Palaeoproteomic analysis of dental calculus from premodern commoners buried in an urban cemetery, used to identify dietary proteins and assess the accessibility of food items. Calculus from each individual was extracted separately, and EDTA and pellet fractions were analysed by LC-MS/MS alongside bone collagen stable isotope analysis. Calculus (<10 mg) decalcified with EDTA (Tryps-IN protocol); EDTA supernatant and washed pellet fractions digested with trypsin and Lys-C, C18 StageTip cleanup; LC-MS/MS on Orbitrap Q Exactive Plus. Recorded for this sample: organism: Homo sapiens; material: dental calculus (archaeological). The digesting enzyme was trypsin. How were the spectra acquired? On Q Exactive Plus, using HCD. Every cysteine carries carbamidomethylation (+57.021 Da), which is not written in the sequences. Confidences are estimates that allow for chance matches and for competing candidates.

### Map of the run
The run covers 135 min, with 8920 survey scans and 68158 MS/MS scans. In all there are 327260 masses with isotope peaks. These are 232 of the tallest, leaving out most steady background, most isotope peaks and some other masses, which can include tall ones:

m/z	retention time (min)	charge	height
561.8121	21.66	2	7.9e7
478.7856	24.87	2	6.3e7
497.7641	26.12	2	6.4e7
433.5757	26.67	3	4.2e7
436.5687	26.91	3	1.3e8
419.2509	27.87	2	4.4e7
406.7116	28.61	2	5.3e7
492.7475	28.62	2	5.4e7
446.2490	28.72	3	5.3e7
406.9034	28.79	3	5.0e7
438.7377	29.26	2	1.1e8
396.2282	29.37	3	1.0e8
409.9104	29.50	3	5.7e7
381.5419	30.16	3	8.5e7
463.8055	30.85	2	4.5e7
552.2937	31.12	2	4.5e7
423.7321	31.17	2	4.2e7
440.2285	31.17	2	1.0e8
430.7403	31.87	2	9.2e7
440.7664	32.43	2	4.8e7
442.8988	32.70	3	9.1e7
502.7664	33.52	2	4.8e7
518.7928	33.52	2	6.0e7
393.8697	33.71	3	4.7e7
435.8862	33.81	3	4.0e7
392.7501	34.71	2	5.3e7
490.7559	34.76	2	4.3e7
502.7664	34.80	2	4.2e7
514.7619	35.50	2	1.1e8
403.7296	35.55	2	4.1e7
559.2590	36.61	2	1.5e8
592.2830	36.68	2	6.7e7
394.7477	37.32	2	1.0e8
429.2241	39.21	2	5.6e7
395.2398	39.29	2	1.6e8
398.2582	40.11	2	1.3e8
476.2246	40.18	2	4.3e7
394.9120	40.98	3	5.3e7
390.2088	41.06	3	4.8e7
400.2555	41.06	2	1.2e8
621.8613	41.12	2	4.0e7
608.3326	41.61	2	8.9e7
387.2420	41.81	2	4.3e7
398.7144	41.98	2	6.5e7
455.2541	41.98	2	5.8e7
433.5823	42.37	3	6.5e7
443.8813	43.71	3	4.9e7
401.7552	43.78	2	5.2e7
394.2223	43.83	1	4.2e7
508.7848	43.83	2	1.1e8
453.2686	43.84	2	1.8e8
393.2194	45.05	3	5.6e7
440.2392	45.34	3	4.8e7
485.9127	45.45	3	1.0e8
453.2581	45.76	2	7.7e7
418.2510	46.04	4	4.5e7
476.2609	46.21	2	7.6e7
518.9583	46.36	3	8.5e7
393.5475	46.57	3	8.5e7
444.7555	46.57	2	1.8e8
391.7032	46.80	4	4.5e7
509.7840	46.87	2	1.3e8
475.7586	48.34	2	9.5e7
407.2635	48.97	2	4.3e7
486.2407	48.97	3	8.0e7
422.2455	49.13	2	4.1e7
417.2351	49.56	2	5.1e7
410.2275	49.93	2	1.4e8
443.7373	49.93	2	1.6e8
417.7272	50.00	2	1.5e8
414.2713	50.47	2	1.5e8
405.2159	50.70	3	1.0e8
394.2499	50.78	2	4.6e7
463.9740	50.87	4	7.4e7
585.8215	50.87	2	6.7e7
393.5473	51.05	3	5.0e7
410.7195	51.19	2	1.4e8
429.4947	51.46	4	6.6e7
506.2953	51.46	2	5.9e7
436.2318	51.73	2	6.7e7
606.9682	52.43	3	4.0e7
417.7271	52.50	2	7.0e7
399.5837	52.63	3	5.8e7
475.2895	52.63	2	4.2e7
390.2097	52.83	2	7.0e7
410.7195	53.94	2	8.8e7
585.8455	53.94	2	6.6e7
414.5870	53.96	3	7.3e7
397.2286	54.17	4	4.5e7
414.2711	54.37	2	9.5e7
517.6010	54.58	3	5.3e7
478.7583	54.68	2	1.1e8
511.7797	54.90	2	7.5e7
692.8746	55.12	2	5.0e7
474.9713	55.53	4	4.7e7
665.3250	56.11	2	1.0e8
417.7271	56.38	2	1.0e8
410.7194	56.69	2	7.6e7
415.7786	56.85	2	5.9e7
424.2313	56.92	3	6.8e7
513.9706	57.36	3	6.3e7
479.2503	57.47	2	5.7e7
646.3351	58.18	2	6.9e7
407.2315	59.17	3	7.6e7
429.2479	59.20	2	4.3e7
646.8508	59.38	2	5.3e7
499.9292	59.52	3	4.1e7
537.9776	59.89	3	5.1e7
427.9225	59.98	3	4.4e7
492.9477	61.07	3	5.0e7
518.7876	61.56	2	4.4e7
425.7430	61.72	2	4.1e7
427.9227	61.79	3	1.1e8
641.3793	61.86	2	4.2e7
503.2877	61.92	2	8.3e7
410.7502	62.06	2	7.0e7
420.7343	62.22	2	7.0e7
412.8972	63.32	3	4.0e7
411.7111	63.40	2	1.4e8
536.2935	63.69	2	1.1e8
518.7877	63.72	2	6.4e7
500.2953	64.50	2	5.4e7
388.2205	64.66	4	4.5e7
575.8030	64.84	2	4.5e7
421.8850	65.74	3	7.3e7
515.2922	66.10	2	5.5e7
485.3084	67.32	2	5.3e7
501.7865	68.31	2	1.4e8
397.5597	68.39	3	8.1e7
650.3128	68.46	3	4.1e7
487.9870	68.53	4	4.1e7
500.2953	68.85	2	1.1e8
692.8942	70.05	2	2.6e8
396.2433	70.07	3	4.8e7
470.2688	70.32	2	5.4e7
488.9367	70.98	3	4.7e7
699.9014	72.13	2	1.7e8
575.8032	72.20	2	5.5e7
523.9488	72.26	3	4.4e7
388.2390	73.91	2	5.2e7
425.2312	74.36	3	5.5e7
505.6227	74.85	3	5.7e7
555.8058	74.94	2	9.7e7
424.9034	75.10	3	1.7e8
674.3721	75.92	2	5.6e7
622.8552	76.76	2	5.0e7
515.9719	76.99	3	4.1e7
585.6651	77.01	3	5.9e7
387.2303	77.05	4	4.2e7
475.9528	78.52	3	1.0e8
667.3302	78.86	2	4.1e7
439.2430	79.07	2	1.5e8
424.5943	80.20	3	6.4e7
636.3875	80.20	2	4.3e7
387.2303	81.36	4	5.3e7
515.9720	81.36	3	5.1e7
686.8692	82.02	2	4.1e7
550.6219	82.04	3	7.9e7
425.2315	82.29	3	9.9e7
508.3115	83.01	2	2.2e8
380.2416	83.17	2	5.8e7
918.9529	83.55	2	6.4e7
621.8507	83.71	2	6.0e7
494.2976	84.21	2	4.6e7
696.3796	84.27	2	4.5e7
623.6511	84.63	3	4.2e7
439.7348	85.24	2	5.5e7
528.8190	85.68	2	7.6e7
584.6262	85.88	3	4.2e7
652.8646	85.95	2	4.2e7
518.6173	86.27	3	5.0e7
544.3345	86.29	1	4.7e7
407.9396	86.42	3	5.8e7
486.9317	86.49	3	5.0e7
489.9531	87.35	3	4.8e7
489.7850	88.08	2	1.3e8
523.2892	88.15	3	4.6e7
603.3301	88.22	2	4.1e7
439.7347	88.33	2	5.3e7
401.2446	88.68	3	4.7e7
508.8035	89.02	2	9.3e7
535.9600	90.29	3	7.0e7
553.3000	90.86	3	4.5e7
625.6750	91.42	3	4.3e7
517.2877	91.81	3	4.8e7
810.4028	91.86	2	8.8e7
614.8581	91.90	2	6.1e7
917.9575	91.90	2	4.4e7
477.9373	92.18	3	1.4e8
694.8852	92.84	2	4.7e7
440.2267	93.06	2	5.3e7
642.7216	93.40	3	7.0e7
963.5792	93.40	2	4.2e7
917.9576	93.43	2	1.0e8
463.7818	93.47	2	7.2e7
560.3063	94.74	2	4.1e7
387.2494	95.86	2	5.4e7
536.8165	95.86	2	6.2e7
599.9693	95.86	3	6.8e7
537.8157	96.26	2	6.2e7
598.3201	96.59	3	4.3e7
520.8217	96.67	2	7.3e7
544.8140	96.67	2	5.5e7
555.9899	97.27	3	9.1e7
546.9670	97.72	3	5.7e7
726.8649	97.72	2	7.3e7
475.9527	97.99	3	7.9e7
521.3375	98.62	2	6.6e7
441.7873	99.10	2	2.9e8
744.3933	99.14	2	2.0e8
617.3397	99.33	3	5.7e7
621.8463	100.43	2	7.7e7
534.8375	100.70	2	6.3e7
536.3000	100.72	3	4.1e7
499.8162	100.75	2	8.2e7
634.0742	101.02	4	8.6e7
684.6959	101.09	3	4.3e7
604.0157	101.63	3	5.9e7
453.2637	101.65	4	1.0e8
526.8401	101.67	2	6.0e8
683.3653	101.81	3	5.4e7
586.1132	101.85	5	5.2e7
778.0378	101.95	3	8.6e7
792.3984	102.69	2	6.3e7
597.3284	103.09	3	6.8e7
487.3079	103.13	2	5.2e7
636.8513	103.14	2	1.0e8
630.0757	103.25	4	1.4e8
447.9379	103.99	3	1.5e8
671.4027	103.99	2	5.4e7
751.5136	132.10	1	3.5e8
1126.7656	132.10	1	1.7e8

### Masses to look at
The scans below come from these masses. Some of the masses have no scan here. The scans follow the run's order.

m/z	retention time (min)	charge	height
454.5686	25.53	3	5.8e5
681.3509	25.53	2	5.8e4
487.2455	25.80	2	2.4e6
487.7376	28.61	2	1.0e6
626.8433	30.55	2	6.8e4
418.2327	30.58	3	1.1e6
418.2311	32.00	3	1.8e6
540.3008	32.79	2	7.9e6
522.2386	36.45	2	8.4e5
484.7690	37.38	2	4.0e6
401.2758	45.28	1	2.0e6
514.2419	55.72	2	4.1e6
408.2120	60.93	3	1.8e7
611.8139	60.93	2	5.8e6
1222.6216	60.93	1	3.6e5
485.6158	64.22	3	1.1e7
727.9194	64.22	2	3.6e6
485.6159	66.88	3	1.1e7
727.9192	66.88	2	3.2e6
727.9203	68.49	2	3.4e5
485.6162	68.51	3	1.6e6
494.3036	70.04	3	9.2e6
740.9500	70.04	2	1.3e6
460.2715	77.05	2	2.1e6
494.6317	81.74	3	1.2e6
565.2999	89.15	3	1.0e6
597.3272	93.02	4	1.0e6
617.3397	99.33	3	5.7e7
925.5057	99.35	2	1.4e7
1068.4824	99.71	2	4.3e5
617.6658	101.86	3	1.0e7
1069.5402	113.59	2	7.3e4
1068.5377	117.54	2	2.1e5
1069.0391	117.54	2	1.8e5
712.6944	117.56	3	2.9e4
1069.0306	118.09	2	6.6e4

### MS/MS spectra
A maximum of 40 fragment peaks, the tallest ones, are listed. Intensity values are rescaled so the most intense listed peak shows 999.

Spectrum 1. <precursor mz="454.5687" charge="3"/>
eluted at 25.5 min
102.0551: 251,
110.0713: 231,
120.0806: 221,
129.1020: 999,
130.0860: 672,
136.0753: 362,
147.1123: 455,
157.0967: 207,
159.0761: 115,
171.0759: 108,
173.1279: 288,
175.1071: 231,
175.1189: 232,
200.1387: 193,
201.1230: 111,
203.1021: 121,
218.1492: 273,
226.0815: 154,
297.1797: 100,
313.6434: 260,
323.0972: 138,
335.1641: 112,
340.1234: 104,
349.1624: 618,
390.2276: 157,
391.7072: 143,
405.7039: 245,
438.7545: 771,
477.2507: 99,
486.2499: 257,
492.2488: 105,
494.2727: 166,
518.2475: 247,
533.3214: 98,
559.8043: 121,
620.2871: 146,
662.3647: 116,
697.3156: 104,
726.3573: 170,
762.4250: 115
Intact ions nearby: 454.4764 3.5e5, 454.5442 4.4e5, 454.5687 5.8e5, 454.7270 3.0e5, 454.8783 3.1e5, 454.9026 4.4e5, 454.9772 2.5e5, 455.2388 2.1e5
Peak labels:
438.7545 y_7(2+)
136.0753 immonium Y
102.0551 a_1
175.1189 y_1
494.2727 y_8-17(2+)
390.2276 y_6(2+)
226.0815 b_2-18
559.8043 y_9(2+)
762.4250 y_6-17
340.1234 b_3-18
297.1797 y_4(2+)
477.2507 y_3-17
Leading candidate: ENNQPSVVYRR
How sure: high
Alternative assignments: none close

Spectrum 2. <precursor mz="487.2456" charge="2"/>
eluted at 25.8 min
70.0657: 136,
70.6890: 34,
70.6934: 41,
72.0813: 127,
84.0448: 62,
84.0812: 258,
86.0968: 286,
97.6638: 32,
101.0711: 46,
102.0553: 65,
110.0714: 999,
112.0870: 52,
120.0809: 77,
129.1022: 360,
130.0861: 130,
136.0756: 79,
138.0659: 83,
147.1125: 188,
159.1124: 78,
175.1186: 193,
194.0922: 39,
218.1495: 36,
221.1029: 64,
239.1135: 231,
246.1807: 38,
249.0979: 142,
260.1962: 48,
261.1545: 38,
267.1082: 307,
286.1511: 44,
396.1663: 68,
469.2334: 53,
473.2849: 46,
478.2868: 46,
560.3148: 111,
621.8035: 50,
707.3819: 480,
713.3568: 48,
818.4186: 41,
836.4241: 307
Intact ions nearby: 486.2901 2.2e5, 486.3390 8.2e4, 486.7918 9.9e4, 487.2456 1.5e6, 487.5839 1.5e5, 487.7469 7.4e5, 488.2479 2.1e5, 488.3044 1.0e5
Peak labels:
110.0714 immonium H
707.3819 y_6
267.1082 b_2
836.4241 y_7
86.0968 immonium L/I
239.1135 a_2
175.1186 y_1
249.0979 b_2-18
560.3148 y_5
120.0809 immonium F
396.1663 b_3-18
102.0553 immonium E
84.0448 immonium E-18
112.0870 immonium R-17
473.2849 y_4
101.0711 immonium Q
286.1511 y_2-17
818.4186 y_7-18
Leading candidate: HEFSGLQR
How sure: high
Alternative assignments: none close

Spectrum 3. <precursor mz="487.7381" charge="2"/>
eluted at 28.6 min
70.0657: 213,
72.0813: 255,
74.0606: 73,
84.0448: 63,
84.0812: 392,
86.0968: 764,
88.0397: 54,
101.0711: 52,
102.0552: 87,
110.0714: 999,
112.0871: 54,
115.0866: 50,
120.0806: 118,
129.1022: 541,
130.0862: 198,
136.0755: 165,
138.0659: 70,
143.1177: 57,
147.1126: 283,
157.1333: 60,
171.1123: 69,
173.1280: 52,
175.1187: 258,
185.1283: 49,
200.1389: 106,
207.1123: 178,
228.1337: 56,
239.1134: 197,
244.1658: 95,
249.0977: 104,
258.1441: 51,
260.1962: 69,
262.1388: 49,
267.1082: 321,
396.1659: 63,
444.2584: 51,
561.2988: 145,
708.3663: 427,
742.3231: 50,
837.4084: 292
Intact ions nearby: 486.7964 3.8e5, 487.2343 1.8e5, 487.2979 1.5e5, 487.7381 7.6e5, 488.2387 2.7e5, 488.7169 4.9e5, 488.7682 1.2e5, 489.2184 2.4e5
Against scan 2, this peptide measures about 0.98 Da heavier. Shared peaks include that scan's b_2 and y_1. Shifted by that mass: scan 2's y_5 to 561.2988, y_6 to 708.3663, y_7 to 837.4084.
Peak labels:
110.0714 immonium H
86.0968 immonium L/I
708.3663 y_6
267.1082 b_2
837.4084 y_7
175.1187 y_1
239.1134 a_2
561.2988 y_5
120.0806 immonium F
249.0977 b_2-18
102.0552 immonium E
171.1123 int(GL)
84.0448 immonium E-18
396.1659 b_3-18
143.1177 int(GL-28)
112.0871 immonium R-17
258.1441 int(SGL)
Leading candidate: HEFSGLQ(deam)R
How sure: fairly high
Alternative assignments: none close

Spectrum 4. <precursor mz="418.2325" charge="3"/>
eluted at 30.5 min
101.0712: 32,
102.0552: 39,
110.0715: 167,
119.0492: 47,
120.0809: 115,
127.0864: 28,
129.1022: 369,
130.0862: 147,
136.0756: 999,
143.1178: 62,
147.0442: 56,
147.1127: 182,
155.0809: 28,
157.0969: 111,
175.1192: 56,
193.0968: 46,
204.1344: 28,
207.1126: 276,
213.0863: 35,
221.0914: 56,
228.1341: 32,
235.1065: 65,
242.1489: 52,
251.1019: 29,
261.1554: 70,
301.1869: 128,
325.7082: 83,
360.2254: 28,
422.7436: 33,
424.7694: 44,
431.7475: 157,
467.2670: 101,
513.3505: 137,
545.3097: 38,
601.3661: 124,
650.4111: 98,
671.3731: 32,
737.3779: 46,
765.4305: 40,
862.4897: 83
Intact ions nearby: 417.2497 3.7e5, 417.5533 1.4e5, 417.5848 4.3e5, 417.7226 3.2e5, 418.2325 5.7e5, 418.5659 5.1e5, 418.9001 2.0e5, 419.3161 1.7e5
Peak labels:
136.0756 immonium Y
129.1022 y_1-18
147.1127 y_1
110.0715 immonium H
431.7475 y_7(2+)
130.0862 y_1-17
513.3505 y_4
157.0969 int(GV)
467.2670 y_8(2+)
650.4111 y_5
862.4897 y_7
325.7082 y_5(2+)
221.0914 b_2
193.0968 a_2
765.4305 y_6
545.3097 y_10(2+)
213.0863 int(PD)
422.7436 y_7-18(2+)
228.1341 int(GVA)
Leading candidate: YGVAPDHPRIK
How sure: high
Alternative assignments: none close

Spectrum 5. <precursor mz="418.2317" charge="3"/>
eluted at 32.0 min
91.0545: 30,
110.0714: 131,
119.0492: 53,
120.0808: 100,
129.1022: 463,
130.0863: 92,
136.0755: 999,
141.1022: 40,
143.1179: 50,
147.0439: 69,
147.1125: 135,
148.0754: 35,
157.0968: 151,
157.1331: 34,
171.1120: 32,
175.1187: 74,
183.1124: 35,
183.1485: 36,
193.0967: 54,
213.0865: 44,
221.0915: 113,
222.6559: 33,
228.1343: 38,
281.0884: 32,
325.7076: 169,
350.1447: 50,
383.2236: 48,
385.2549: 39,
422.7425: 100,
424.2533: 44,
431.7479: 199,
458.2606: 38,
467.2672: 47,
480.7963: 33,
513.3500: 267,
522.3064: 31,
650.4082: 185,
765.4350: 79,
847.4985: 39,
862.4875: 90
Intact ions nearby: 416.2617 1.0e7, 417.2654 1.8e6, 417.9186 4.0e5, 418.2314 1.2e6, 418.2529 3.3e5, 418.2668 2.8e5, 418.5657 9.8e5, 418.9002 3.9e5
Same precursor as scan 4. Recurring here: scan 4's y_1, y_4, y_5, y_5(2+), y_6, y_7, y_7(2+) and y_8(2+).
Peak labels:
136.0755 immonium Y
129.1022 y_1-18
513.3500 y_4
431.7479 y_7(2+)
650.4082 y_5
325.7076 y_5(2+)
157.0968 int(GV)
147.1125 y_1
110.0714 immonium H
221.0915 b_2
422.7425 y_7-18(2+)
130.0863 y_1-17
862.4875 y_7
765.4350 y_6
193.0967 a_2
143.1179 int(VA-28)
350.1447 int(PDH)
383.2236 y_6(2+)
467.2672 y_8(2+)
213.0865 int(PD)
458.2606 y_8-18(2+)
228.1343 int(GVA)
171.1120 int(VA)
Leading candidate: YGVAPDHPRIK
How sure: high
Alternative assignments: none close

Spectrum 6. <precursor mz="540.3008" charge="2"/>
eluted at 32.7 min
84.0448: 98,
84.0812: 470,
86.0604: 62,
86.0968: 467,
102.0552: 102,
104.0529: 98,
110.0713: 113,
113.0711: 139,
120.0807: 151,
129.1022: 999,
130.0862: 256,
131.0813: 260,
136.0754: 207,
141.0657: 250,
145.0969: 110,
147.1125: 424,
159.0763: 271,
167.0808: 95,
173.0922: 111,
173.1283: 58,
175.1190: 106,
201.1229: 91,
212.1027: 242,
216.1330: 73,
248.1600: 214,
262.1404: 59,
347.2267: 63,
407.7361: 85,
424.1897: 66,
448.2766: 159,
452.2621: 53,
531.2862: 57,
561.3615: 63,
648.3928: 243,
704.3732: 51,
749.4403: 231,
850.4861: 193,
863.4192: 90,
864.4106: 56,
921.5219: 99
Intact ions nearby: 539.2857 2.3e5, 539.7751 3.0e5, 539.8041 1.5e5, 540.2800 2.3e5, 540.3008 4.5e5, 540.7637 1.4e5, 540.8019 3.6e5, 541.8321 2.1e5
Peak labels:
129.1022 y_1-18
84.0812 immonium K-17
86.0968 immonium L/I
147.1125 y_1
159.0763 b_2
131.0813 a_2
130.0862 y_1-17
141.0657 b_2-18
648.3928 y_6
248.1600 y_2
448.2766 y_4
921.5219 y_9
201.1229 int(SI)
561.3615 y_5
173.1283 int(SI-28)
452.2621 y_9-18(2+)
Leading candidate: SASVSSISLTK
How sure: fairly high
Alternative assignments: none close

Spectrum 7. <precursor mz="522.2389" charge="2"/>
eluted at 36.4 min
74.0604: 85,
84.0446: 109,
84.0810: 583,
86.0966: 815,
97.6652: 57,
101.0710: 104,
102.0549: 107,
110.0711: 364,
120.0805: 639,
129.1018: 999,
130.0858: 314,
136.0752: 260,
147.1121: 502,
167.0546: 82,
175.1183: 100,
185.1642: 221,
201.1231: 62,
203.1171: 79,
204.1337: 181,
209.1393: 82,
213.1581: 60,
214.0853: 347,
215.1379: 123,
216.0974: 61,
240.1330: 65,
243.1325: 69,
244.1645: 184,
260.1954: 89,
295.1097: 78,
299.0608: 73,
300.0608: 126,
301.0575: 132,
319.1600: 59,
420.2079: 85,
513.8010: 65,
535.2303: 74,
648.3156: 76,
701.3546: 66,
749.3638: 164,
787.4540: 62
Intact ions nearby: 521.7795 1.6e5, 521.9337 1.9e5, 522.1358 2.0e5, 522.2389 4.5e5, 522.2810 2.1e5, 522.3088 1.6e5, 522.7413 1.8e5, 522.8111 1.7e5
Peak labels:
129.1018 y_1-18
86.0966 immonium L/I
120.0805 immonium F
84.0810 immonium K-17
147.1121 y_1
130.0858 y_1-17
204.1337 y_2
749.3638 y_7
74.0604 immonium T
420.2079 y_4
295.1097 b_2
648.3156 y_6
535.2303 y_5
319.1600 y_3
Leading candidate: FM(ox)TLDTDGK
How sure: high
Alternative assignments: none close

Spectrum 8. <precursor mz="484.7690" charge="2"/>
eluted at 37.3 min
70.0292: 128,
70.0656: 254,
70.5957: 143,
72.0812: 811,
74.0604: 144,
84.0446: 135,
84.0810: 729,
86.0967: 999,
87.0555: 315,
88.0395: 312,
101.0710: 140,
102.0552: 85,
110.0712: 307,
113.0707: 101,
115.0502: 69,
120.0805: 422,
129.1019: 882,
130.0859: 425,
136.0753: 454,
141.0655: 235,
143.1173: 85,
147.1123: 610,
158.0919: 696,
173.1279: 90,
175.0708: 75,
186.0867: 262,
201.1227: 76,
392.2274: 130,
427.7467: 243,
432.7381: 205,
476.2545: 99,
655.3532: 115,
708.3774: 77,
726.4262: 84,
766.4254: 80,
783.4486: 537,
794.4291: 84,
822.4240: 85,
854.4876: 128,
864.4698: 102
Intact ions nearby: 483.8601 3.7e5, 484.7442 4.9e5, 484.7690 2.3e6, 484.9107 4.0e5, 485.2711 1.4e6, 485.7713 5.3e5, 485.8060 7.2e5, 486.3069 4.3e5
Peak labels:
129.1019 y_1-18
84.0810 immonium K-17
158.0919 a_2
147.1123 y_1
783.4486 y_7
130.0859 y_1-17
87.0555 a_1
110.0712 immonium H
186.0867 b_2
427.7467 y_8(2+)
84.0446 immonium E-18
392.2274 y_7(2+)
854.4876 y_8
655.3532 y_6
476.2545 p-17(2+)
102.0552 immonium E
822.4240 b_8
794.4291 a_8
766.4254 y_7-17
708.3774 b_6
Leading candidate: NAKKEHGGK
How sure: medium
Alternative assignments: none close

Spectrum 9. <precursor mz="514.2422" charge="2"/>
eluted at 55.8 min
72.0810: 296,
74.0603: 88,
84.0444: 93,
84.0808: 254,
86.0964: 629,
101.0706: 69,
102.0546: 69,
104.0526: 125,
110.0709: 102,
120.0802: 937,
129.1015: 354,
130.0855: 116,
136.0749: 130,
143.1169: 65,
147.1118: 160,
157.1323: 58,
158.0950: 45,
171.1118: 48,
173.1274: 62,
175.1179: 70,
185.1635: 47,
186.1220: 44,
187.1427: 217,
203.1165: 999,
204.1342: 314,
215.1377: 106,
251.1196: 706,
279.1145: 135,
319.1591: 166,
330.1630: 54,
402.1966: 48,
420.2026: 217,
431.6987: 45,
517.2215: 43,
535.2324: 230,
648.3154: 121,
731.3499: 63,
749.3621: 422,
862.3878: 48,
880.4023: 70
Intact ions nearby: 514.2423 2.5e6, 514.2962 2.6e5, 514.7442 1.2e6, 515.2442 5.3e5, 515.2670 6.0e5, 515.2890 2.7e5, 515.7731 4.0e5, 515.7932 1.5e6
Relative to scan 7, this peptide measures about 15.99 Da lighter. Recurring here: scan 7's y_1, y_2, y_3, y_4, y_5, y_6 and y_7. Shifted by that mass: scan 7's b_2 to 279.1145.
Peak labels:
120.0802 immonium F
251.1196 a_2
86.0964 immonium L/I
749.3621 y_7
129.1015 y_1-18
204.1342 y_2
84.0808 immonium K-17
535.2324 y_5
187.1427 int(TL-28)
420.2026 y_4
319.1591 y_3
147.1118 y_1
279.1145 b_2
104.0526 immonium M
648.3154 y_6
130.0855 y_1-17
215.1377 int(TL)
74.0603 immonium T
880.4023 y_8
731.3499 y_7-18
330.1630 int(TLD)
862.3878 y_8-18
402.1966 y_4-18
431.6987 y_8-18(2+)
186.1220 y_2-18
517.2215 y_5-18
Leading candidate: FMTLDTDGK
How sure: high
Alternative assignments: none close

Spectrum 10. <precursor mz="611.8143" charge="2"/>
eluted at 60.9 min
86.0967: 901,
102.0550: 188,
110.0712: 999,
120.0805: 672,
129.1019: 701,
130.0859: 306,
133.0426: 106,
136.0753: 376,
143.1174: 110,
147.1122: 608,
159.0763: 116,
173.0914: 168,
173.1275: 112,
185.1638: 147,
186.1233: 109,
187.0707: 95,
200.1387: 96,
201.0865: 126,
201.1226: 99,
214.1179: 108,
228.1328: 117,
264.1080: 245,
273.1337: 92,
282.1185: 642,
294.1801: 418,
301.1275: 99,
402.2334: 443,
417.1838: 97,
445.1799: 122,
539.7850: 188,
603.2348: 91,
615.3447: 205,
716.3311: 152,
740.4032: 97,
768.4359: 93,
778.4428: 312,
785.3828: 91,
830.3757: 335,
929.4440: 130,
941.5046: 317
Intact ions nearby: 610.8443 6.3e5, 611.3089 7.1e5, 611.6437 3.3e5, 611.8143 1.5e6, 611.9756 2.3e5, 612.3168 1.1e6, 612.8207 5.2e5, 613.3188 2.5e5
Peak labels:
110.0712 immonium H
86.0967 immonium L/I
129.1019 y_1-18
120.0805 immonium F
282.1185 b_3
147.1122 y_1
294.1801 y_2
136.0753 immonium Y
830.3757 b_8
941.5046 y_8
778.4428 y_7
130.0859 y_1-17
264.1080 b_3-18
539.7850 y_9(2+)
716.3311 b_7
929.4440 b_9
445.1799 b_4
228.1328 int(LN)
159.0763 int(SA)
186.1233 int(NV-28)
214.1179 int(NV)
301.1275 int(HY)
417.1838 a_4
200.1387 int(LN-28)
273.1337 int(HY-28)
Leading candidate: SGHYSALNVFK
How sure: high
Alternative assignments: none close

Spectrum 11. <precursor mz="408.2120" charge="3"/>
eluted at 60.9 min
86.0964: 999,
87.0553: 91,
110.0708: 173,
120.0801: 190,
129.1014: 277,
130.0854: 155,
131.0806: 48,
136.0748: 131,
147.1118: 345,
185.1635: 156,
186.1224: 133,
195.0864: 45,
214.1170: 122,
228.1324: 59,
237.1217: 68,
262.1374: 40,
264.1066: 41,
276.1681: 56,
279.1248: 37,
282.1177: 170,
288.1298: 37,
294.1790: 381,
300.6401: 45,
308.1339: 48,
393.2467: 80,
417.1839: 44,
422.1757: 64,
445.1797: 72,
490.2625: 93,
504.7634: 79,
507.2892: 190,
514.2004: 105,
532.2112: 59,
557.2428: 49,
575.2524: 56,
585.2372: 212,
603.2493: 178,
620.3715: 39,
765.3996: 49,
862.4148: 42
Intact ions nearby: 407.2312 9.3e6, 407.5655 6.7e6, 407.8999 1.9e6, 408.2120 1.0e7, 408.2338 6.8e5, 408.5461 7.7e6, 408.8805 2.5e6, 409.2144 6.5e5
The same neutral mass as scan 10, in a different charge state and at about the same time. Shared peaks include that scan's b_3, b_4, y_1 and y_2.
Peak labels:
86.0964 immonium L/I
294.1790 y_2
147.1118 y_1
129.1014 y_1-18
585.2372 b_6-18
120.0801 immonium F
507.2892 y_4
603.2493 b_6
110.0708 immonium H
282.1177 b_3
130.0854 y_1-17
186.1224 int(NV-28)
136.0748 immonium Y
214.1170 int(NV)
514.2004 b_5-18
490.2625 y_4-17
87.0553 immonium N
393.2467 y_3
445.1797 b_4
228.1324 int(LN)
532.2112 b_5
276.1681 y_2-18
575.2524 a_6
195.0864 int(GH)
417.1839 a_4
264.1066 b_3-18
620.3715 y_5
Leading candidate: SGHYSALNVFK
How sure: high
Alternative assignments: none close

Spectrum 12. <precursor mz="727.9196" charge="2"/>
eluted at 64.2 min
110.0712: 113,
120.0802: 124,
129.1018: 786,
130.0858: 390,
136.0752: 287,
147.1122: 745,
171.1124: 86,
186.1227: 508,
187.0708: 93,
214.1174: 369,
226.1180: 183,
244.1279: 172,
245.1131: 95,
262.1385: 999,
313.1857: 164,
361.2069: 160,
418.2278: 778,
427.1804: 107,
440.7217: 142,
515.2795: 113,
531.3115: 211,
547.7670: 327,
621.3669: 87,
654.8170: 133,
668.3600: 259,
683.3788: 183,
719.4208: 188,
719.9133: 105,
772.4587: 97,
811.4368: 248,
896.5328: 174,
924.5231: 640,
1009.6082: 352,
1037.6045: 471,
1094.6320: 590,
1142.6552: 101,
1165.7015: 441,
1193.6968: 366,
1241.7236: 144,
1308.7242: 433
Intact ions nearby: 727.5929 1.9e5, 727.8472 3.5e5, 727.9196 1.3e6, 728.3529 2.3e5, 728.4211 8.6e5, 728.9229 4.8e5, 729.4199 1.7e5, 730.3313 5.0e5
Peak labels:
262.1385 y_2
129.1018 y_1-18
418.2278 y_4
147.1122 y_1
924.5231 b_9
1094.6320 b_11
186.1227 a_2
1037.6045 b_10
1165.7015 a_12
1308.7242 b_13
130.0858 y_1-17
214.1174 b_2
1193.6968 b_12
1009.6082 a_10
811.4368 b_8
531.3115 y_5
683.3788 b_6
896.5328 a_9
244.1279 y_2-18
313.1857 b_3
361.2069 y_3
1241.7236 y_12
1142.6552 y_11
772.4587 y_8
245.1131 y_2-17
621.3669 y_12(2+)
171.1124 int(IG)
Leading candidate: NVVVRDGALIGVDK
How sure: high
Alternative assignments: none close

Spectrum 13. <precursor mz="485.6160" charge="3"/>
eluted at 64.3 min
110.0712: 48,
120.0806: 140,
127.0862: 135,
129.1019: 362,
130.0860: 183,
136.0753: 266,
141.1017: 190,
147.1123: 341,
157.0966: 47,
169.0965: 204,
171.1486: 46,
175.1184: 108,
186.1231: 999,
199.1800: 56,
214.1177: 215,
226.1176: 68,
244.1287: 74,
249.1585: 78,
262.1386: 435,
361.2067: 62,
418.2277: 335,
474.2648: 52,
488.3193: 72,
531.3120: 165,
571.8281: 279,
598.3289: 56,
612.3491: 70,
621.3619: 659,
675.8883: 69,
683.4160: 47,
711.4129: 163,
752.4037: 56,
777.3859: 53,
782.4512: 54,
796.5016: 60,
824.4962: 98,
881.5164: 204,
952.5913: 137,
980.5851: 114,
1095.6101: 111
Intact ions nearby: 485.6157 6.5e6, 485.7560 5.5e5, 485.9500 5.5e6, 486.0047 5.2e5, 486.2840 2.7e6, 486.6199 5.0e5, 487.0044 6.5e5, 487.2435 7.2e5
The same neutral mass as scan 12, at another charge and at about the same time. The peaks in common include that scan's b_2, y_1, y_2, y_3, y_4, y_5 and y_12(2+).
Peak labels:
186.1231 a_2
621.3619 y_12(2+)
262.1386 y_2
129.1019 y_1-18
147.1123 y_1
418.2277 y_4
571.8281 y_11(2+)
214.1177 b_2
130.0860 y_1-17
531.3120 y_5
244.1287 y_2-18
361.2067 y_3
157.0966 int(GV)
Leading candidate: NVVVRDGALIGVDK
How sure: high
Alternative assignments: none close

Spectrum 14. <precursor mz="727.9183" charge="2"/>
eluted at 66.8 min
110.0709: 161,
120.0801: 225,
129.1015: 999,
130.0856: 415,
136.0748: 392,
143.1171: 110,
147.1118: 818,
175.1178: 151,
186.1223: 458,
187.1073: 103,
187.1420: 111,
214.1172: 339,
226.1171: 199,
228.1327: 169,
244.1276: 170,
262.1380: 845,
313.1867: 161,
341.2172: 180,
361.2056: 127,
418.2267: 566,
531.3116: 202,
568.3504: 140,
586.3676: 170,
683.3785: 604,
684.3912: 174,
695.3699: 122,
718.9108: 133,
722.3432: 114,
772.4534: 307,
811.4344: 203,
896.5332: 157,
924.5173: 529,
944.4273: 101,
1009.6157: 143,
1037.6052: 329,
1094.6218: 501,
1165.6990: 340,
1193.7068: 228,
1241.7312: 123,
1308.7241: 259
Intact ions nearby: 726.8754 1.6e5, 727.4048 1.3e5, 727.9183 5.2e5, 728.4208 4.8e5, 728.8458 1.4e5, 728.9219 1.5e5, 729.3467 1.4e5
Same precursor as scan 12, but 3 min later. Recurring here: scan 12's b_13, y_1, y_2, y_3, y_4, y_5, y_8 and y_12.
Peak labels:
129.1015 y_1-18
262.1380 y_2
147.1118 y_1
683.3785 b_6
418.2267 y_4
924.5173 b_9
1094.6218 b_11
186.1223 a_2
130.0856 y_1-17
1165.6990 a_12
214.1172 b_2
1037.6052 b_10
772.4534 y_8
1308.7241 b_13
1193.7068 b_12
811.4344 b_8
531.3116 y_5
244.1276 y_2-18
313.1867 b_3
1009.6157 a_10
568.3504 b_5
718.9108 p-18(2+)
361.2056 y_3
1241.7312 y_12
Leading candidate: NVVVRDGALIGVDK
How sure: high
Alternative assignments: none close

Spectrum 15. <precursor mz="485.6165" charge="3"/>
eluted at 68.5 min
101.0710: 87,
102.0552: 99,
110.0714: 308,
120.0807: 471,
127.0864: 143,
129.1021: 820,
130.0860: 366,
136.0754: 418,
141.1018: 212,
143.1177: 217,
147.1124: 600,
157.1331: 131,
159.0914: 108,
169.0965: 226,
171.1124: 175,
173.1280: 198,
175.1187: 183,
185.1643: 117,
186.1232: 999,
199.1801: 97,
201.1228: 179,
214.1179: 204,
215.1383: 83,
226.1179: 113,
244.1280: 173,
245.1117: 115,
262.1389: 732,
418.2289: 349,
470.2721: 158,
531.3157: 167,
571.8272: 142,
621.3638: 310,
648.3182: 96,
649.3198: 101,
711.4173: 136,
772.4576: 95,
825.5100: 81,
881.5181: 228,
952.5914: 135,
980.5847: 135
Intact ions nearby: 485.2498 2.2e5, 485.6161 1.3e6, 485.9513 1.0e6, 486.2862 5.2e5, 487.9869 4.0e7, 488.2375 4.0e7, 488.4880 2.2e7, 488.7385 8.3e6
Same precursor as scan 13, but 4 min later. Shared peaks include scan 13's b_2, y_1, y_2, y_4, y_5, y_11(2+) and y_12(2+).
Peak labels:
186.1232 a_2
129.1021 y_1-18
262.1389 y_2
147.1124 y_1
130.0860 y_1-17
418.2289 y_4
621.3638 y_12(2+)
143.1177 int(IG-28)
214.1179 b_2
171.1124 int(IG)
244.1280 y_2-18
531.3157 y_5
470.2721 int(VVRD)
571.8272 y_11(2+)
245.1117 y_2-17
772.4576 y_8
Leading candidate: NVVVRDGALIGVDK
How sure: high
Alternative assignments: none close

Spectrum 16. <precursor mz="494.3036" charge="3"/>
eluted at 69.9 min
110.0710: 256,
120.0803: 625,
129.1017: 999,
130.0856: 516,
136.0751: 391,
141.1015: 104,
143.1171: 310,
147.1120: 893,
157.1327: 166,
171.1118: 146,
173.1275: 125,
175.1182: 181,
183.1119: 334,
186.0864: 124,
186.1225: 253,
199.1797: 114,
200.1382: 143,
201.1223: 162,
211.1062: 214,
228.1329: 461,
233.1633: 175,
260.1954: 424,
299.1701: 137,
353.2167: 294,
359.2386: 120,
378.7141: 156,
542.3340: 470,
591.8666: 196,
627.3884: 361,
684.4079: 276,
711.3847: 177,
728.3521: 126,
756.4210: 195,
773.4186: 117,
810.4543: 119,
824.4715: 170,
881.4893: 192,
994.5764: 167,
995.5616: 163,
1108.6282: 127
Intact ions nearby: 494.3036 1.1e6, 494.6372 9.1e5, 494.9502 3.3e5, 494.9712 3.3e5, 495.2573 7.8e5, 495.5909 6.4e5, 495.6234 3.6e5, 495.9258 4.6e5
Peak labels:
129.1017 y_1-18
147.1120 y_1
130.0856 y_1-17
542.3340 y_10(2+)
228.1329 b_2
260.1954 y_2
627.3884 y_12(2+)
684.4079 y_13(2+)
211.1062 b_2-17
591.8666 y_11(2+)
200.1382 a_2
299.1701 b_3
1108.6282 b_11
Leading candidate: LNAVAQRVGQAIIK
How sure: high
Alternative assignments: none close

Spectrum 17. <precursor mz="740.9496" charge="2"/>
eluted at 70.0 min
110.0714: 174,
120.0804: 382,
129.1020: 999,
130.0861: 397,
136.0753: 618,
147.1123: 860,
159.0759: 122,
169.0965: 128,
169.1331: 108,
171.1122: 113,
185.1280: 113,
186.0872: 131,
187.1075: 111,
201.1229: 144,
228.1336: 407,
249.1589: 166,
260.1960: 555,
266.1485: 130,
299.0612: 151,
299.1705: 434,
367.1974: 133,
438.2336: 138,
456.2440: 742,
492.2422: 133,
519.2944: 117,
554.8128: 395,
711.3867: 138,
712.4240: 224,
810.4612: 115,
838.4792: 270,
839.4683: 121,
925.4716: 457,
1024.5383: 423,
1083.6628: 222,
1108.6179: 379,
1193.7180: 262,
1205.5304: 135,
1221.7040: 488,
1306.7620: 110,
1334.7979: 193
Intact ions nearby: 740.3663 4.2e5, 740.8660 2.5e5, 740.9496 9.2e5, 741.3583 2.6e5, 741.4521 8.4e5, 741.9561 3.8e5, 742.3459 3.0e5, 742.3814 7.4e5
Same neutral mass as scan 16, at another charge and at about the same time. Shared peaks include scan 16's b_2, b_3, b_11, y_1 and y_2.
Peak labels:
129.1020 y_1-18
147.1123 y_1
260.1960 y_2
1221.7040 b_12
299.1705 b_3
228.1336 b_2
130.0861 y_1-17
554.8128 b_11(2+)
1108.6179 b_11
1083.6628 y_10
1334.7979 b_13
519.2944 b_10(2+)
Leading candidate: LNAVAQRVGQAIIK
How sure: high
Alternative assignments: none close

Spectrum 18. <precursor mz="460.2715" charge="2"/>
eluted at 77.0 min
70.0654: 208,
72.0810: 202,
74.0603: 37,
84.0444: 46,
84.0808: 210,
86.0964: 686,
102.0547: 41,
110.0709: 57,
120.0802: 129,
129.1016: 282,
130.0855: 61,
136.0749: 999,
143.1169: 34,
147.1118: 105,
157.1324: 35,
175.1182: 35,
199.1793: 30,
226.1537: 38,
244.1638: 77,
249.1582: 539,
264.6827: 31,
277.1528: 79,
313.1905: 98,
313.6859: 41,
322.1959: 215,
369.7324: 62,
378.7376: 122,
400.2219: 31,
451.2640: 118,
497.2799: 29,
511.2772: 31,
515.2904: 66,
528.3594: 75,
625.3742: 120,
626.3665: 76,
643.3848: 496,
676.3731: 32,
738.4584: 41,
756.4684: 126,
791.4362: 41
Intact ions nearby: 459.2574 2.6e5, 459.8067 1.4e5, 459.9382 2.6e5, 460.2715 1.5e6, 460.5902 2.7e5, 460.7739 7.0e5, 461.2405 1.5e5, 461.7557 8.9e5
Peak labels:
136.0749 immonium Y
86.0964 immonium L/I
249.1582 a_2
643.3848 y_5
129.1016 y_1-18
322.1959 y_5(2+)
84.0808 immonium K-17
70.0654 immonium P
756.4684 y_6
378.7376 y_6(2+)
625.3742 y_5-18
451.2640 p-18(2+)
147.1118 y_1
313.1905 y_5-18(2+)
277.1528 b_2
244.1638 y_2
528.3594 y_4
369.7324 y_6-18(2+)
130.0855 y_1-17
313.6859 y_5-17(2+)
738.4584 y_6-18
226.1537 y_2-18
676.3731 b_5
264.6827 y_4(2+)
497.2799 int(DRKP)
Leading candidate: YLDRKPK
How sure: high
Alternative assignments: none close

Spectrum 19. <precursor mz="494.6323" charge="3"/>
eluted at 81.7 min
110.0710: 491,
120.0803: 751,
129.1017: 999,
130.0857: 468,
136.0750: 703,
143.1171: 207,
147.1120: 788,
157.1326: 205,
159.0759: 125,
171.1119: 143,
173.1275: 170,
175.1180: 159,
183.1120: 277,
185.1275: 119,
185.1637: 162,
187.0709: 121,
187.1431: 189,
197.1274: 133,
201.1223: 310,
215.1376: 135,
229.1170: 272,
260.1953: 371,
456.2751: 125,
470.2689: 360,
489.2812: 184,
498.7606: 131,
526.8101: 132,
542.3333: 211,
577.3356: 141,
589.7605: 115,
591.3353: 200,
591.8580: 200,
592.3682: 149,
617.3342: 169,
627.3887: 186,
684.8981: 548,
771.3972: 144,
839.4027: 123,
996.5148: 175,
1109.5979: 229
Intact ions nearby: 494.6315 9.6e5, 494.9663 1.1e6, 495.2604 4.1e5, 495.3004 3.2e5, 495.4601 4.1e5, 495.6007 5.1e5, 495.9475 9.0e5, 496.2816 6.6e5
Relative to scan 16, the neutral mass is about 0.99 Da heavier. The peaks in common include that scan's y_1, y_2, y_10(2+) and y_12(2+). Moved by the same mass, divided by the ion's charge: that scan's b_2 to 229.1170, b_11 to 1109.5979, y_13(2+) to 684.8981.
Peak labels:
129.1017 y_1-18
147.1120 y_1
684.8981 y_13(2+)
130.0857 y_1-17
260.1953 y_2
201.1223 a_2
229.1170 b_2
1109.5979 b_11
542.3333 y_10(2+)
187.1431 y_3(2+)
627.3887 y_12(2+)
Leading candidate: LN(deam)AVAQRVGQAIIK
How sure: high
Alternative assignments: none close

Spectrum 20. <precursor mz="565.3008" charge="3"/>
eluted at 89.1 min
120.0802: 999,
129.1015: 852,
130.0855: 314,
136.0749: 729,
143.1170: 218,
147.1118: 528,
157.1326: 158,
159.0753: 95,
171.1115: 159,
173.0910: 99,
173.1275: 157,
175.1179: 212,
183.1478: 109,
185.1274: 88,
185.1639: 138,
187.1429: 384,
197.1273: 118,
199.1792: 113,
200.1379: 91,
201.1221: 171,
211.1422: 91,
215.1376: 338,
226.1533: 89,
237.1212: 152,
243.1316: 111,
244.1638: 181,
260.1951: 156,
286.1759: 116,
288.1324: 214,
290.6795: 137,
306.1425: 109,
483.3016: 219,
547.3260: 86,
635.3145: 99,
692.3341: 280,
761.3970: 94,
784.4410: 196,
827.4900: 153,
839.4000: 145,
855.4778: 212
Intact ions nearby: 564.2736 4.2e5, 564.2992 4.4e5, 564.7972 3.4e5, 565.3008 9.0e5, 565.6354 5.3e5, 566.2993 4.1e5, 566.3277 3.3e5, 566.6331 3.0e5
Peak labels:
120.0802 immonium F
129.1015 y_1-18
147.1118 y_1
130.0855 y_1-17
692.3341 y_7
483.3016 b_5
855.4778 b_9
784.4410 b_8
201.1221 y_2-17
839.4000 y_8
290.6795 b_6(2+)
635.3145 y_6
200.1379 y_2-18
Leading candidate: GRVAVPFGAFGSCVAAK
How sure: fairly high
Alternative assignments: none close

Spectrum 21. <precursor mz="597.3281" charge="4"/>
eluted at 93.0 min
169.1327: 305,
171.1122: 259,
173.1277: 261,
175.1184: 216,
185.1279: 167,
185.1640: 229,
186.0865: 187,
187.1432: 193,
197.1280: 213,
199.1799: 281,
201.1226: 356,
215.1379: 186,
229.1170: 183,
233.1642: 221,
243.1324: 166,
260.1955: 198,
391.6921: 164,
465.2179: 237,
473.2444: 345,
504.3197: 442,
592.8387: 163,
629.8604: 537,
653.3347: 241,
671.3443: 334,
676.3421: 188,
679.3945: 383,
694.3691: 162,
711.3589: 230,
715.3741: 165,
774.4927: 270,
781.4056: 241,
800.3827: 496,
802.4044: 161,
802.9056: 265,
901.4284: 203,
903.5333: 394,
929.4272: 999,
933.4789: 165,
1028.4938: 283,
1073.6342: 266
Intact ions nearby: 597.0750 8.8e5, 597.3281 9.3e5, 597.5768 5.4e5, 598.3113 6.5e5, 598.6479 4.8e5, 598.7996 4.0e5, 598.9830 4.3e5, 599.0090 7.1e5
Peak labels:
929.4272 b_9
629.8604 y_12(2+)
800.3827 b_8
504.3197 y_4
903.5333 y_8
679.3945 y_13(2+)
201.1226 int(EV-28)
473.2444 b_5
671.3443 b_7
1028.4938 b_10
774.4927 y_7
1073.6342 y_10
171.1122 int(GL)
653.3347 b_7-18
465.2179 b_9(2+)
901.4284 a_9
260.1955 y_2
676.3421 b_14-18(2+)
186.0865 int(GQ)
215.1379 int(LE-28)
229.1170 int(EV)
243.1324 int(LE)
391.6921 b_8-18(2+)
592.8387 y_11-17(2+)
Leading candidate: SGRTAPTEEVVGQGLEAAKPFIK as its M+1 isotope
How sure: high
Alternative assignments: none close

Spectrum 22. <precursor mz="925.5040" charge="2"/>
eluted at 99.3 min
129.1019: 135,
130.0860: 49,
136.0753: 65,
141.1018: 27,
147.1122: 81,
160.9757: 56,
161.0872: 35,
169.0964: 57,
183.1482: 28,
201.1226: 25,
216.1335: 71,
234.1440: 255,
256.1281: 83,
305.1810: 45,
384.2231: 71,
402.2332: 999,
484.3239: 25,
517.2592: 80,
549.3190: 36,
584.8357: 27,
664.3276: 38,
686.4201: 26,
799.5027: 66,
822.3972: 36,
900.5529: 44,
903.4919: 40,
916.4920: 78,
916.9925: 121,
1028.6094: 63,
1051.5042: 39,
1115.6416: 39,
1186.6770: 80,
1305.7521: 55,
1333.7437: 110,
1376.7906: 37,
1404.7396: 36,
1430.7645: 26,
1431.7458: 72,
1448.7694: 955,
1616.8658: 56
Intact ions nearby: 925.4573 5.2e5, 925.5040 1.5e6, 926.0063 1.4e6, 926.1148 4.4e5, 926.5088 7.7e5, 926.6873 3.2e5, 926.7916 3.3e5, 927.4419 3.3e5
Peak labels:
402.2332 y_4
1448.7694 b_13
234.1440 y_2
129.1019 y_1-18
916.9925 p-17(2+)
1333.7437 b_12
256.1281 int(PAS)
147.1122 y_1
517.2592 y_5
1186.6770 b_11
916.4920 p-18(2+)
1431.7458 b_13-17
216.1335 y_2-18
384.2231 y_4-18
799.5027 b_7
1028.6094 b_9
169.0964 int(PA)
1616.8658 b_15
1305.7521 a_12
130.0860 y_1-17
305.1810 y_3
900.5529 b_8
1051.5042 y_10
1115.6416 b_10
664.3276 y_6
822.3972 y_8
549.3190 b_10-18(2+)
584.8357 b_11-18(2+)
141.1018 int(PA-28)
686.4201 b_6
1430.7645 b_13-18
484.3239 b_4
Leading candidate: RTLLTTLTQSAFDPASK
How sure: high
Alternative assignments: none close

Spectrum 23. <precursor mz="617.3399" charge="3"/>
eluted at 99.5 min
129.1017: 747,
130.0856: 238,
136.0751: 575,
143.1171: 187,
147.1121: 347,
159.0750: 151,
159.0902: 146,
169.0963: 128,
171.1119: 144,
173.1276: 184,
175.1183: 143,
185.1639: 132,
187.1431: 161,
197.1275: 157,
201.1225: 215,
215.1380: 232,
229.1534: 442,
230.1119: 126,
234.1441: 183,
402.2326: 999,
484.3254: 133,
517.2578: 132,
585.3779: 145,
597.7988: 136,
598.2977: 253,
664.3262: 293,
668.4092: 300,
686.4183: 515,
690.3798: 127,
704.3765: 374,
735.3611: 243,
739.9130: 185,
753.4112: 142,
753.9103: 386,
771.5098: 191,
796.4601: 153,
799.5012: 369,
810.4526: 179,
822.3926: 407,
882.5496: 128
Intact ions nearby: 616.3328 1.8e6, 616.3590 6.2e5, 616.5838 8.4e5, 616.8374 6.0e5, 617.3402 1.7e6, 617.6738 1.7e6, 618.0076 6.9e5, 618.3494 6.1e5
Same neutral mass as scan 22, in a different charge state and at about the same time. Shared peaks include scan 22's b_6, b_7, y_1, y_2, y_4, y_5, y_6 and y_8.
Peak labels:
402.2326 y_4
129.1017 y_1-18
686.4183 b_6
822.3926 y_8
799.5012 b_7
147.1121 y_1
668.4092 b_6-18
664.3262 y_6
735.3611 y_7
130.0856 y_1-17
215.1380 int(TL)
771.5098 a_7
234.1441 y_2
187.1431 int(TL-28)
197.1275 int(TL-18)
159.0750 int(SA)
585.3779 b_5
484.3254 b_4
517.2578 y_5
882.5496 b_8-18
169.0963 int(PA)
230.1119 int(TQ)
Leading candidate: RTLLTTLTQSAFDPASK
How sure: high
Alternative assignments: none close

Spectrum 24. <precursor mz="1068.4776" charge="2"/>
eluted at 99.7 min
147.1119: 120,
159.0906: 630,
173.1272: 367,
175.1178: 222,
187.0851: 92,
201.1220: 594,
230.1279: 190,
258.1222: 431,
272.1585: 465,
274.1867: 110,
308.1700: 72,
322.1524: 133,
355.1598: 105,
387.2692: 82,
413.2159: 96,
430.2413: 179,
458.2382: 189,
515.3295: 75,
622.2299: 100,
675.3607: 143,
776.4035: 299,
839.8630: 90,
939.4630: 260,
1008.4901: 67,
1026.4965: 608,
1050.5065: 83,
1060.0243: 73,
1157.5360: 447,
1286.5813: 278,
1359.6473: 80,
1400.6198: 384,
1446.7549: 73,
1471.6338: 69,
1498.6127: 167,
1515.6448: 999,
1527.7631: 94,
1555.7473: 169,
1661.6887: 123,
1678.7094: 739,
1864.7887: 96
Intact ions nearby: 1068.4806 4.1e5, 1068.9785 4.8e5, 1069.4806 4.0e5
Peak labels:
1515.6448 y_12
1678.7094 y_13
159.0906 immonium W
1026.4965 y_8
201.1220 b_2
272.1585 b_3
1157.5360 y_9
258.1222 int(AW)
1400.6198 y_11
173.1272 a_2
776.4035 y_6
1286.5813 y_10
939.4630 y_7
175.1178 y_1
230.1279 int(AW-28)
458.2382 b_4
430.2413 a_4
1498.6127 y_12-17
675.3607 y_5
1661.6887 y_13-17
274.1867 y_2
1864.7887 y_14
839.8630 y_13(2+)
387.2692 y_3
515.3295 y_4
1008.4901 y_8-18
Leading candidate: TVAWYDNEMSYTCQLVR
How sure: high
Alternative assignments: none close

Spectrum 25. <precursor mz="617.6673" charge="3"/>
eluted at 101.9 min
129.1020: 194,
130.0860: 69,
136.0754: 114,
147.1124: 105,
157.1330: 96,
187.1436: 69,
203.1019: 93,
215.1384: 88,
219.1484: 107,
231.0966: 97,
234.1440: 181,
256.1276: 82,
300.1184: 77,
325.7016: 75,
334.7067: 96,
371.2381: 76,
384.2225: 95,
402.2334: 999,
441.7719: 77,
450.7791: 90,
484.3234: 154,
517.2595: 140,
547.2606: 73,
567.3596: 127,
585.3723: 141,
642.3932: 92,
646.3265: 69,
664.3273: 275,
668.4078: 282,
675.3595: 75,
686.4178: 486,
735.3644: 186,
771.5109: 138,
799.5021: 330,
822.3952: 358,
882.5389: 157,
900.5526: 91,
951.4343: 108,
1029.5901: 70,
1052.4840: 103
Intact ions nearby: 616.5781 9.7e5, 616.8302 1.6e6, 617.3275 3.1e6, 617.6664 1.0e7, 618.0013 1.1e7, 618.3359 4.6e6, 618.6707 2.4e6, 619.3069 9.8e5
Against scan 23, the neutral mass is about 0.98 Da heavier. Recurring here: scan 23's b_7, y_1, y_2, y_4, y_5, y_6, y_7 and y_8.
Peak labels:
402.2334 y_4
686.4178 b_6
822.3952 y_8
799.5021 b_7
668.4078 b_6-18
664.3273 y_6
129.1020 y_1-18
735.3644 y_7
234.1440 y_2
882.5389 b_8-18
484.3234 b_4
585.3723 b_5
517.2595 y_5
771.5109 a_7
567.3596 b_5-18
951.4343 y_9
147.1124 y_1
1052.4840 y_10
231.0966 int(TQ(deam))
334.7067 b_6-18(2+)
384.2225 y_4-18
203.1019 int(TT)
900.5526 b_8
450.7791 b_8(2+)
215.1384 int(TL)
256.1276 int(PAS)
441.7719 b_8-18(2+)
371.2381 b_3
1029.5901 b_9
130.0860 y_1-17
187.1436 int(TL-28)
Leading candidate: RTLLTTLTQ(deam)SAFDPASK
How sure: high
Alternative assignments: none close

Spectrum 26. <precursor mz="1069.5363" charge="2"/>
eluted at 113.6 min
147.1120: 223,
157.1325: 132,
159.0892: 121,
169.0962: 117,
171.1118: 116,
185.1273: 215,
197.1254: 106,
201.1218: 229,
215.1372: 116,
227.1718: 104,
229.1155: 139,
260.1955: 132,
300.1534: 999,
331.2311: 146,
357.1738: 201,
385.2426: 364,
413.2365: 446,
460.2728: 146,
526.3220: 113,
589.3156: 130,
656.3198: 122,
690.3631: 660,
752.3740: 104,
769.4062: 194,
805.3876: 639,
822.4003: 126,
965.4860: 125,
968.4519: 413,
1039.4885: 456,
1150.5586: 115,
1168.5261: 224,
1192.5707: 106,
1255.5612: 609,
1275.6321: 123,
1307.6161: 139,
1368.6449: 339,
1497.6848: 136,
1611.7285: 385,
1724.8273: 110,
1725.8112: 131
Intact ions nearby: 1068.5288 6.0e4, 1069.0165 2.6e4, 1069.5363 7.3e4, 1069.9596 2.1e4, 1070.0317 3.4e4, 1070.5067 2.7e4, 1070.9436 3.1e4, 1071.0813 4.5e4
Peak labels:
300.1534 b_3
690.3631 y_6
805.3876 y_7
1255.5612 y_11
1039.4885 y_9
413.2365 b_4
968.4519 y_8
1611.7285 y_14
385.2426 a_4
1368.6449 y_12
201.1218 int(LS)
1168.5261 y_10
147.1120 y_1
185.1273 b_2
357.1738 int(INE)
769.4062 b_7
331.2311 y_3
460.2728 y_4
229.1155 int(N(deam)L)
1497.6848 y_13
157.1325 a_2
260.1955 y_2
589.3156 y_5
526.3220 b_5
752.3740 b_7-17
227.1718 int(LI)
Leading candidate: LAN(deam)LINELSEAYDTEEALK as its M+1 isotope
How sure: fairly high
Alternative assignments: none close

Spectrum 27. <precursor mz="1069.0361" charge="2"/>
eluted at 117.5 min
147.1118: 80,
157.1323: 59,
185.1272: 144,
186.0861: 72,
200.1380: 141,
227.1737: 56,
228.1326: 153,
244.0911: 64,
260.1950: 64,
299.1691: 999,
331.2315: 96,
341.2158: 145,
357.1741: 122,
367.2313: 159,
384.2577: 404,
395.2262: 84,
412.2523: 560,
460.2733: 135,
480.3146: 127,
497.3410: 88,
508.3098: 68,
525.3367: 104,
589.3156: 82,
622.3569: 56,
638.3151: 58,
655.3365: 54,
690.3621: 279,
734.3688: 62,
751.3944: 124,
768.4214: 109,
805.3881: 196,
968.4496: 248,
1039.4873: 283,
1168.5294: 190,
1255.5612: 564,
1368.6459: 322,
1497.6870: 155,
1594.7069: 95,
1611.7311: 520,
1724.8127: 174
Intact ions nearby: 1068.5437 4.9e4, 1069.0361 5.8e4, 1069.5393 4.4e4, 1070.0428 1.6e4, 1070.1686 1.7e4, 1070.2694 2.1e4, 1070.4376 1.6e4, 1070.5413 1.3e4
Peak labels:
299.1691 b_3
1255.5612 y_11
412.2523 b_4
1611.7311 y_14
384.2577 a_4
1368.6459 y_12
1039.4873 y_9
690.3621 y_6
968.4496 y_8
805.3881 y_7
1168.5294 y_10
1724.8127 y_15
1497.6870 y_13
228.1326 int(NL)
341.2158 int(NLI)
185.1272 b_2
200.1380 int(NL-28)
460.2733 y_4
751.3944 b_7-17
357.1741 int(INE)
768.4214 b_7
525.3367 b_5
331.2315 y_3
1594.7069 y_14-17
497.3410 a_5
395.2262 b_4-17
589.3156 y_5
147.1118 y_1
186.0861 int(AN)
508.3098 b_5-17
260.1950 y_2
244.0911 int(NE)
157.1323 a_2
227.1737 int(LI)
622.3569 b_6-17
Leading candidate: LANLINELSEAYDTEEALK as its M+1 isotope
How sure: high
Alternative assignments: none close

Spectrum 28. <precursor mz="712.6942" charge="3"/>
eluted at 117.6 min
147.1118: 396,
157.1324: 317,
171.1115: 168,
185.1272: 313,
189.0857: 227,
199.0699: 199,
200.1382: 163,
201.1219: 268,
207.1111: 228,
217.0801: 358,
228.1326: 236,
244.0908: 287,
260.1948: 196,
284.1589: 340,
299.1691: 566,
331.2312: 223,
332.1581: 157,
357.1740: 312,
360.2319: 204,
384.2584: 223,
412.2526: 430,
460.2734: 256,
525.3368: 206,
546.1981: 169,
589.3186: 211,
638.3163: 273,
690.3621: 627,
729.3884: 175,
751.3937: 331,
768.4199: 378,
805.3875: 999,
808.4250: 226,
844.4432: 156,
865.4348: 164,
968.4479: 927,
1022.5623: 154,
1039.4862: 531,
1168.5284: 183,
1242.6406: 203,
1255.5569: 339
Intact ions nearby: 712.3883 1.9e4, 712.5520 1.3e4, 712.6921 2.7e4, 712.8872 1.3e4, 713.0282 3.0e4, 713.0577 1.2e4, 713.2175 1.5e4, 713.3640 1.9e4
Peak labels:
805.3875 y_7
968.4479 y_8
690.3621 y_6
299.1691 b_3
1039.4862 y_9
412.2526 b_4
147.1118 y_1
768.4199 b_7
217.0801 int(SE)
1255.5569 y_11
751.3937 b_7-17
157.1324 a_2
185.1272 b_2
357.1740 int(INE)
244.0908 int(NE)
201.1219 int(LS)
460.2734 y_4
228.1326 int(NL)
189.0857 int(SE-28)
331.2312 y_3
384.2584 a_4
589.3186 y_5
525.3368 b_5
199.0699 int(SE-18)
260.1948 y_2
1168.5284 y_10
200.1382 int(NL-28)
Leading candidate: LANLINELSEAYDTEEALK
How sure: high
Alternative assignments: none close

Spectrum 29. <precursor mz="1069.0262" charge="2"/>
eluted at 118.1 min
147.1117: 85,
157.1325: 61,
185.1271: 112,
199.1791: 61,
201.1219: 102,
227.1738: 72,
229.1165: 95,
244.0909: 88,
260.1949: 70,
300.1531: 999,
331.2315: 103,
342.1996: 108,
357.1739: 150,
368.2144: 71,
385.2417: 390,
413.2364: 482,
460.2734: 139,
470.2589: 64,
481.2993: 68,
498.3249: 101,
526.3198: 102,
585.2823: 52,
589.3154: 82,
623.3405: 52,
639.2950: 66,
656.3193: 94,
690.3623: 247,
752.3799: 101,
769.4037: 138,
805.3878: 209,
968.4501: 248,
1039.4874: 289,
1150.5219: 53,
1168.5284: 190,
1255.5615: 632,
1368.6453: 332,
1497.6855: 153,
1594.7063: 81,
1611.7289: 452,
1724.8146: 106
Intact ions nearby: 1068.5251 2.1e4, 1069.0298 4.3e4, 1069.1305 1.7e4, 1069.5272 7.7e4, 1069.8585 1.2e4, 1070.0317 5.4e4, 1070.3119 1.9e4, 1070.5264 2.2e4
Compared with scan 28, the neutral mass is about 0.98 Da heavier. Recurring here: that scan's y_4, y_5, y_6, y_7, y_8, y_9, y_10 and y_11. Moved by the same mass: that scan's b_3 to 300.1531, b_4 to 413.2364, b_5 to 526.3198, b_7 to 769.4037.
Peak labels:
300.1531 b_3
1255.5615 y_11
413.2364 b_4
1611.7289 y_14
385.2417 a_4
1368.6453 y_12
1039.4874 y_9
968.4501 y_8
690.3623 y_6
805.3878 y_7
1168.5284 y_10
1497.6855 y_13
357.1739 int(INE)
460.2734 y_4
769.4037 b_7
185.1271 b_2
342.1996 int(N(deam)LI)
1724.8146 y_15
331.2315 y_3
201.1219 int(LS)
526.3198 b_5
498.3249 a_5
752.3799 b_7-17
229.1165 int(N(deam)L)
244.0909 int(NE)
147.1117 y_1
589.3154 y_5
1594.7063 y_14-17
227.1738 int(LI)
260.1949 y_2
470.2589 int(LINE)
199.1791 int(LI-28)
157.1325 a_2
1150.5219 y_10-18
623.3405 b_6-17
Leading candidate: LAN(deam)LINELSEAYDTEEALK
How sure: high
Alternative assignments: none close

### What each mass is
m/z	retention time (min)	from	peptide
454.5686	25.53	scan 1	ENNQPSVVYRR
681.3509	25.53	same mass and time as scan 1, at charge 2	ENNQPSVVYRR
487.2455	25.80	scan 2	HEFSGLQR
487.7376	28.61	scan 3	HEFSGLQ(deam)R
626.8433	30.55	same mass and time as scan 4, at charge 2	YGVAPDHPRIK
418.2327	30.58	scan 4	YGVAPDHPRIK
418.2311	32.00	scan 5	YGVAPDHPRIK
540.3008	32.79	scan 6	SASVSSISLTK
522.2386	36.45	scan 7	FM(ox)TLDTDGK
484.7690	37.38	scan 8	NAKKEHGGK (uncertain)
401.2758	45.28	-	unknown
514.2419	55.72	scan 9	FMTLDTDGK
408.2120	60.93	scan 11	SGHYSALNVFK
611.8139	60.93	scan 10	SGHYSALNVFK
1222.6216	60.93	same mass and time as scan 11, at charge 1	SGHYSALNVFK
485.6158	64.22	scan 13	NVVVRDGALIGVDK
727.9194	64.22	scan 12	NVVVRDGALIGVDK
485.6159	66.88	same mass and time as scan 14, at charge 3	NVVVRDGALIGVDK
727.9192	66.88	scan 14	NVVVRDGALIGVDK
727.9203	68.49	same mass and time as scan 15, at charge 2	NVVVRDGALIGVDK
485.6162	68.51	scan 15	NVVVRDGALIGVDK
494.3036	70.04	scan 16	LNAVAQRVGQAIIK
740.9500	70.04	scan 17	LNAVAQRVGQAIIK
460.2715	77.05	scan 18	YLDRKPK
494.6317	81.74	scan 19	LN(deam)AVAQRVGQAIIK
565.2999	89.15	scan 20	GRVAVPFGAFGSCVAAK
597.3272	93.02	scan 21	SGRTAPTEEVVGQGLEAAKPFIK as its M+1 isotope
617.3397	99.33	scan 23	RTLLTTLTQSAFDPASK
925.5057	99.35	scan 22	RTLLTTLTQSAFDPASK
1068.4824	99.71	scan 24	TVAWYDNEMSYTCQLVR
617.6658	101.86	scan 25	RTLLTTLTQ(deam)SAFDPASK
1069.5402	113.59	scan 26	LAN(deam)LINELSEAYDTEEALK as its M+1 isotope
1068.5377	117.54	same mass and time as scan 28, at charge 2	LANLINELSEAYDTEEALK
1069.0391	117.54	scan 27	LANLINELSEAYDTEEALK as its M+1 isotope
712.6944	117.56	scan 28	LANLINELSEAYDTEEALK
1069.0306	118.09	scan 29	LAN(deam)LINELSEAYDTEEALK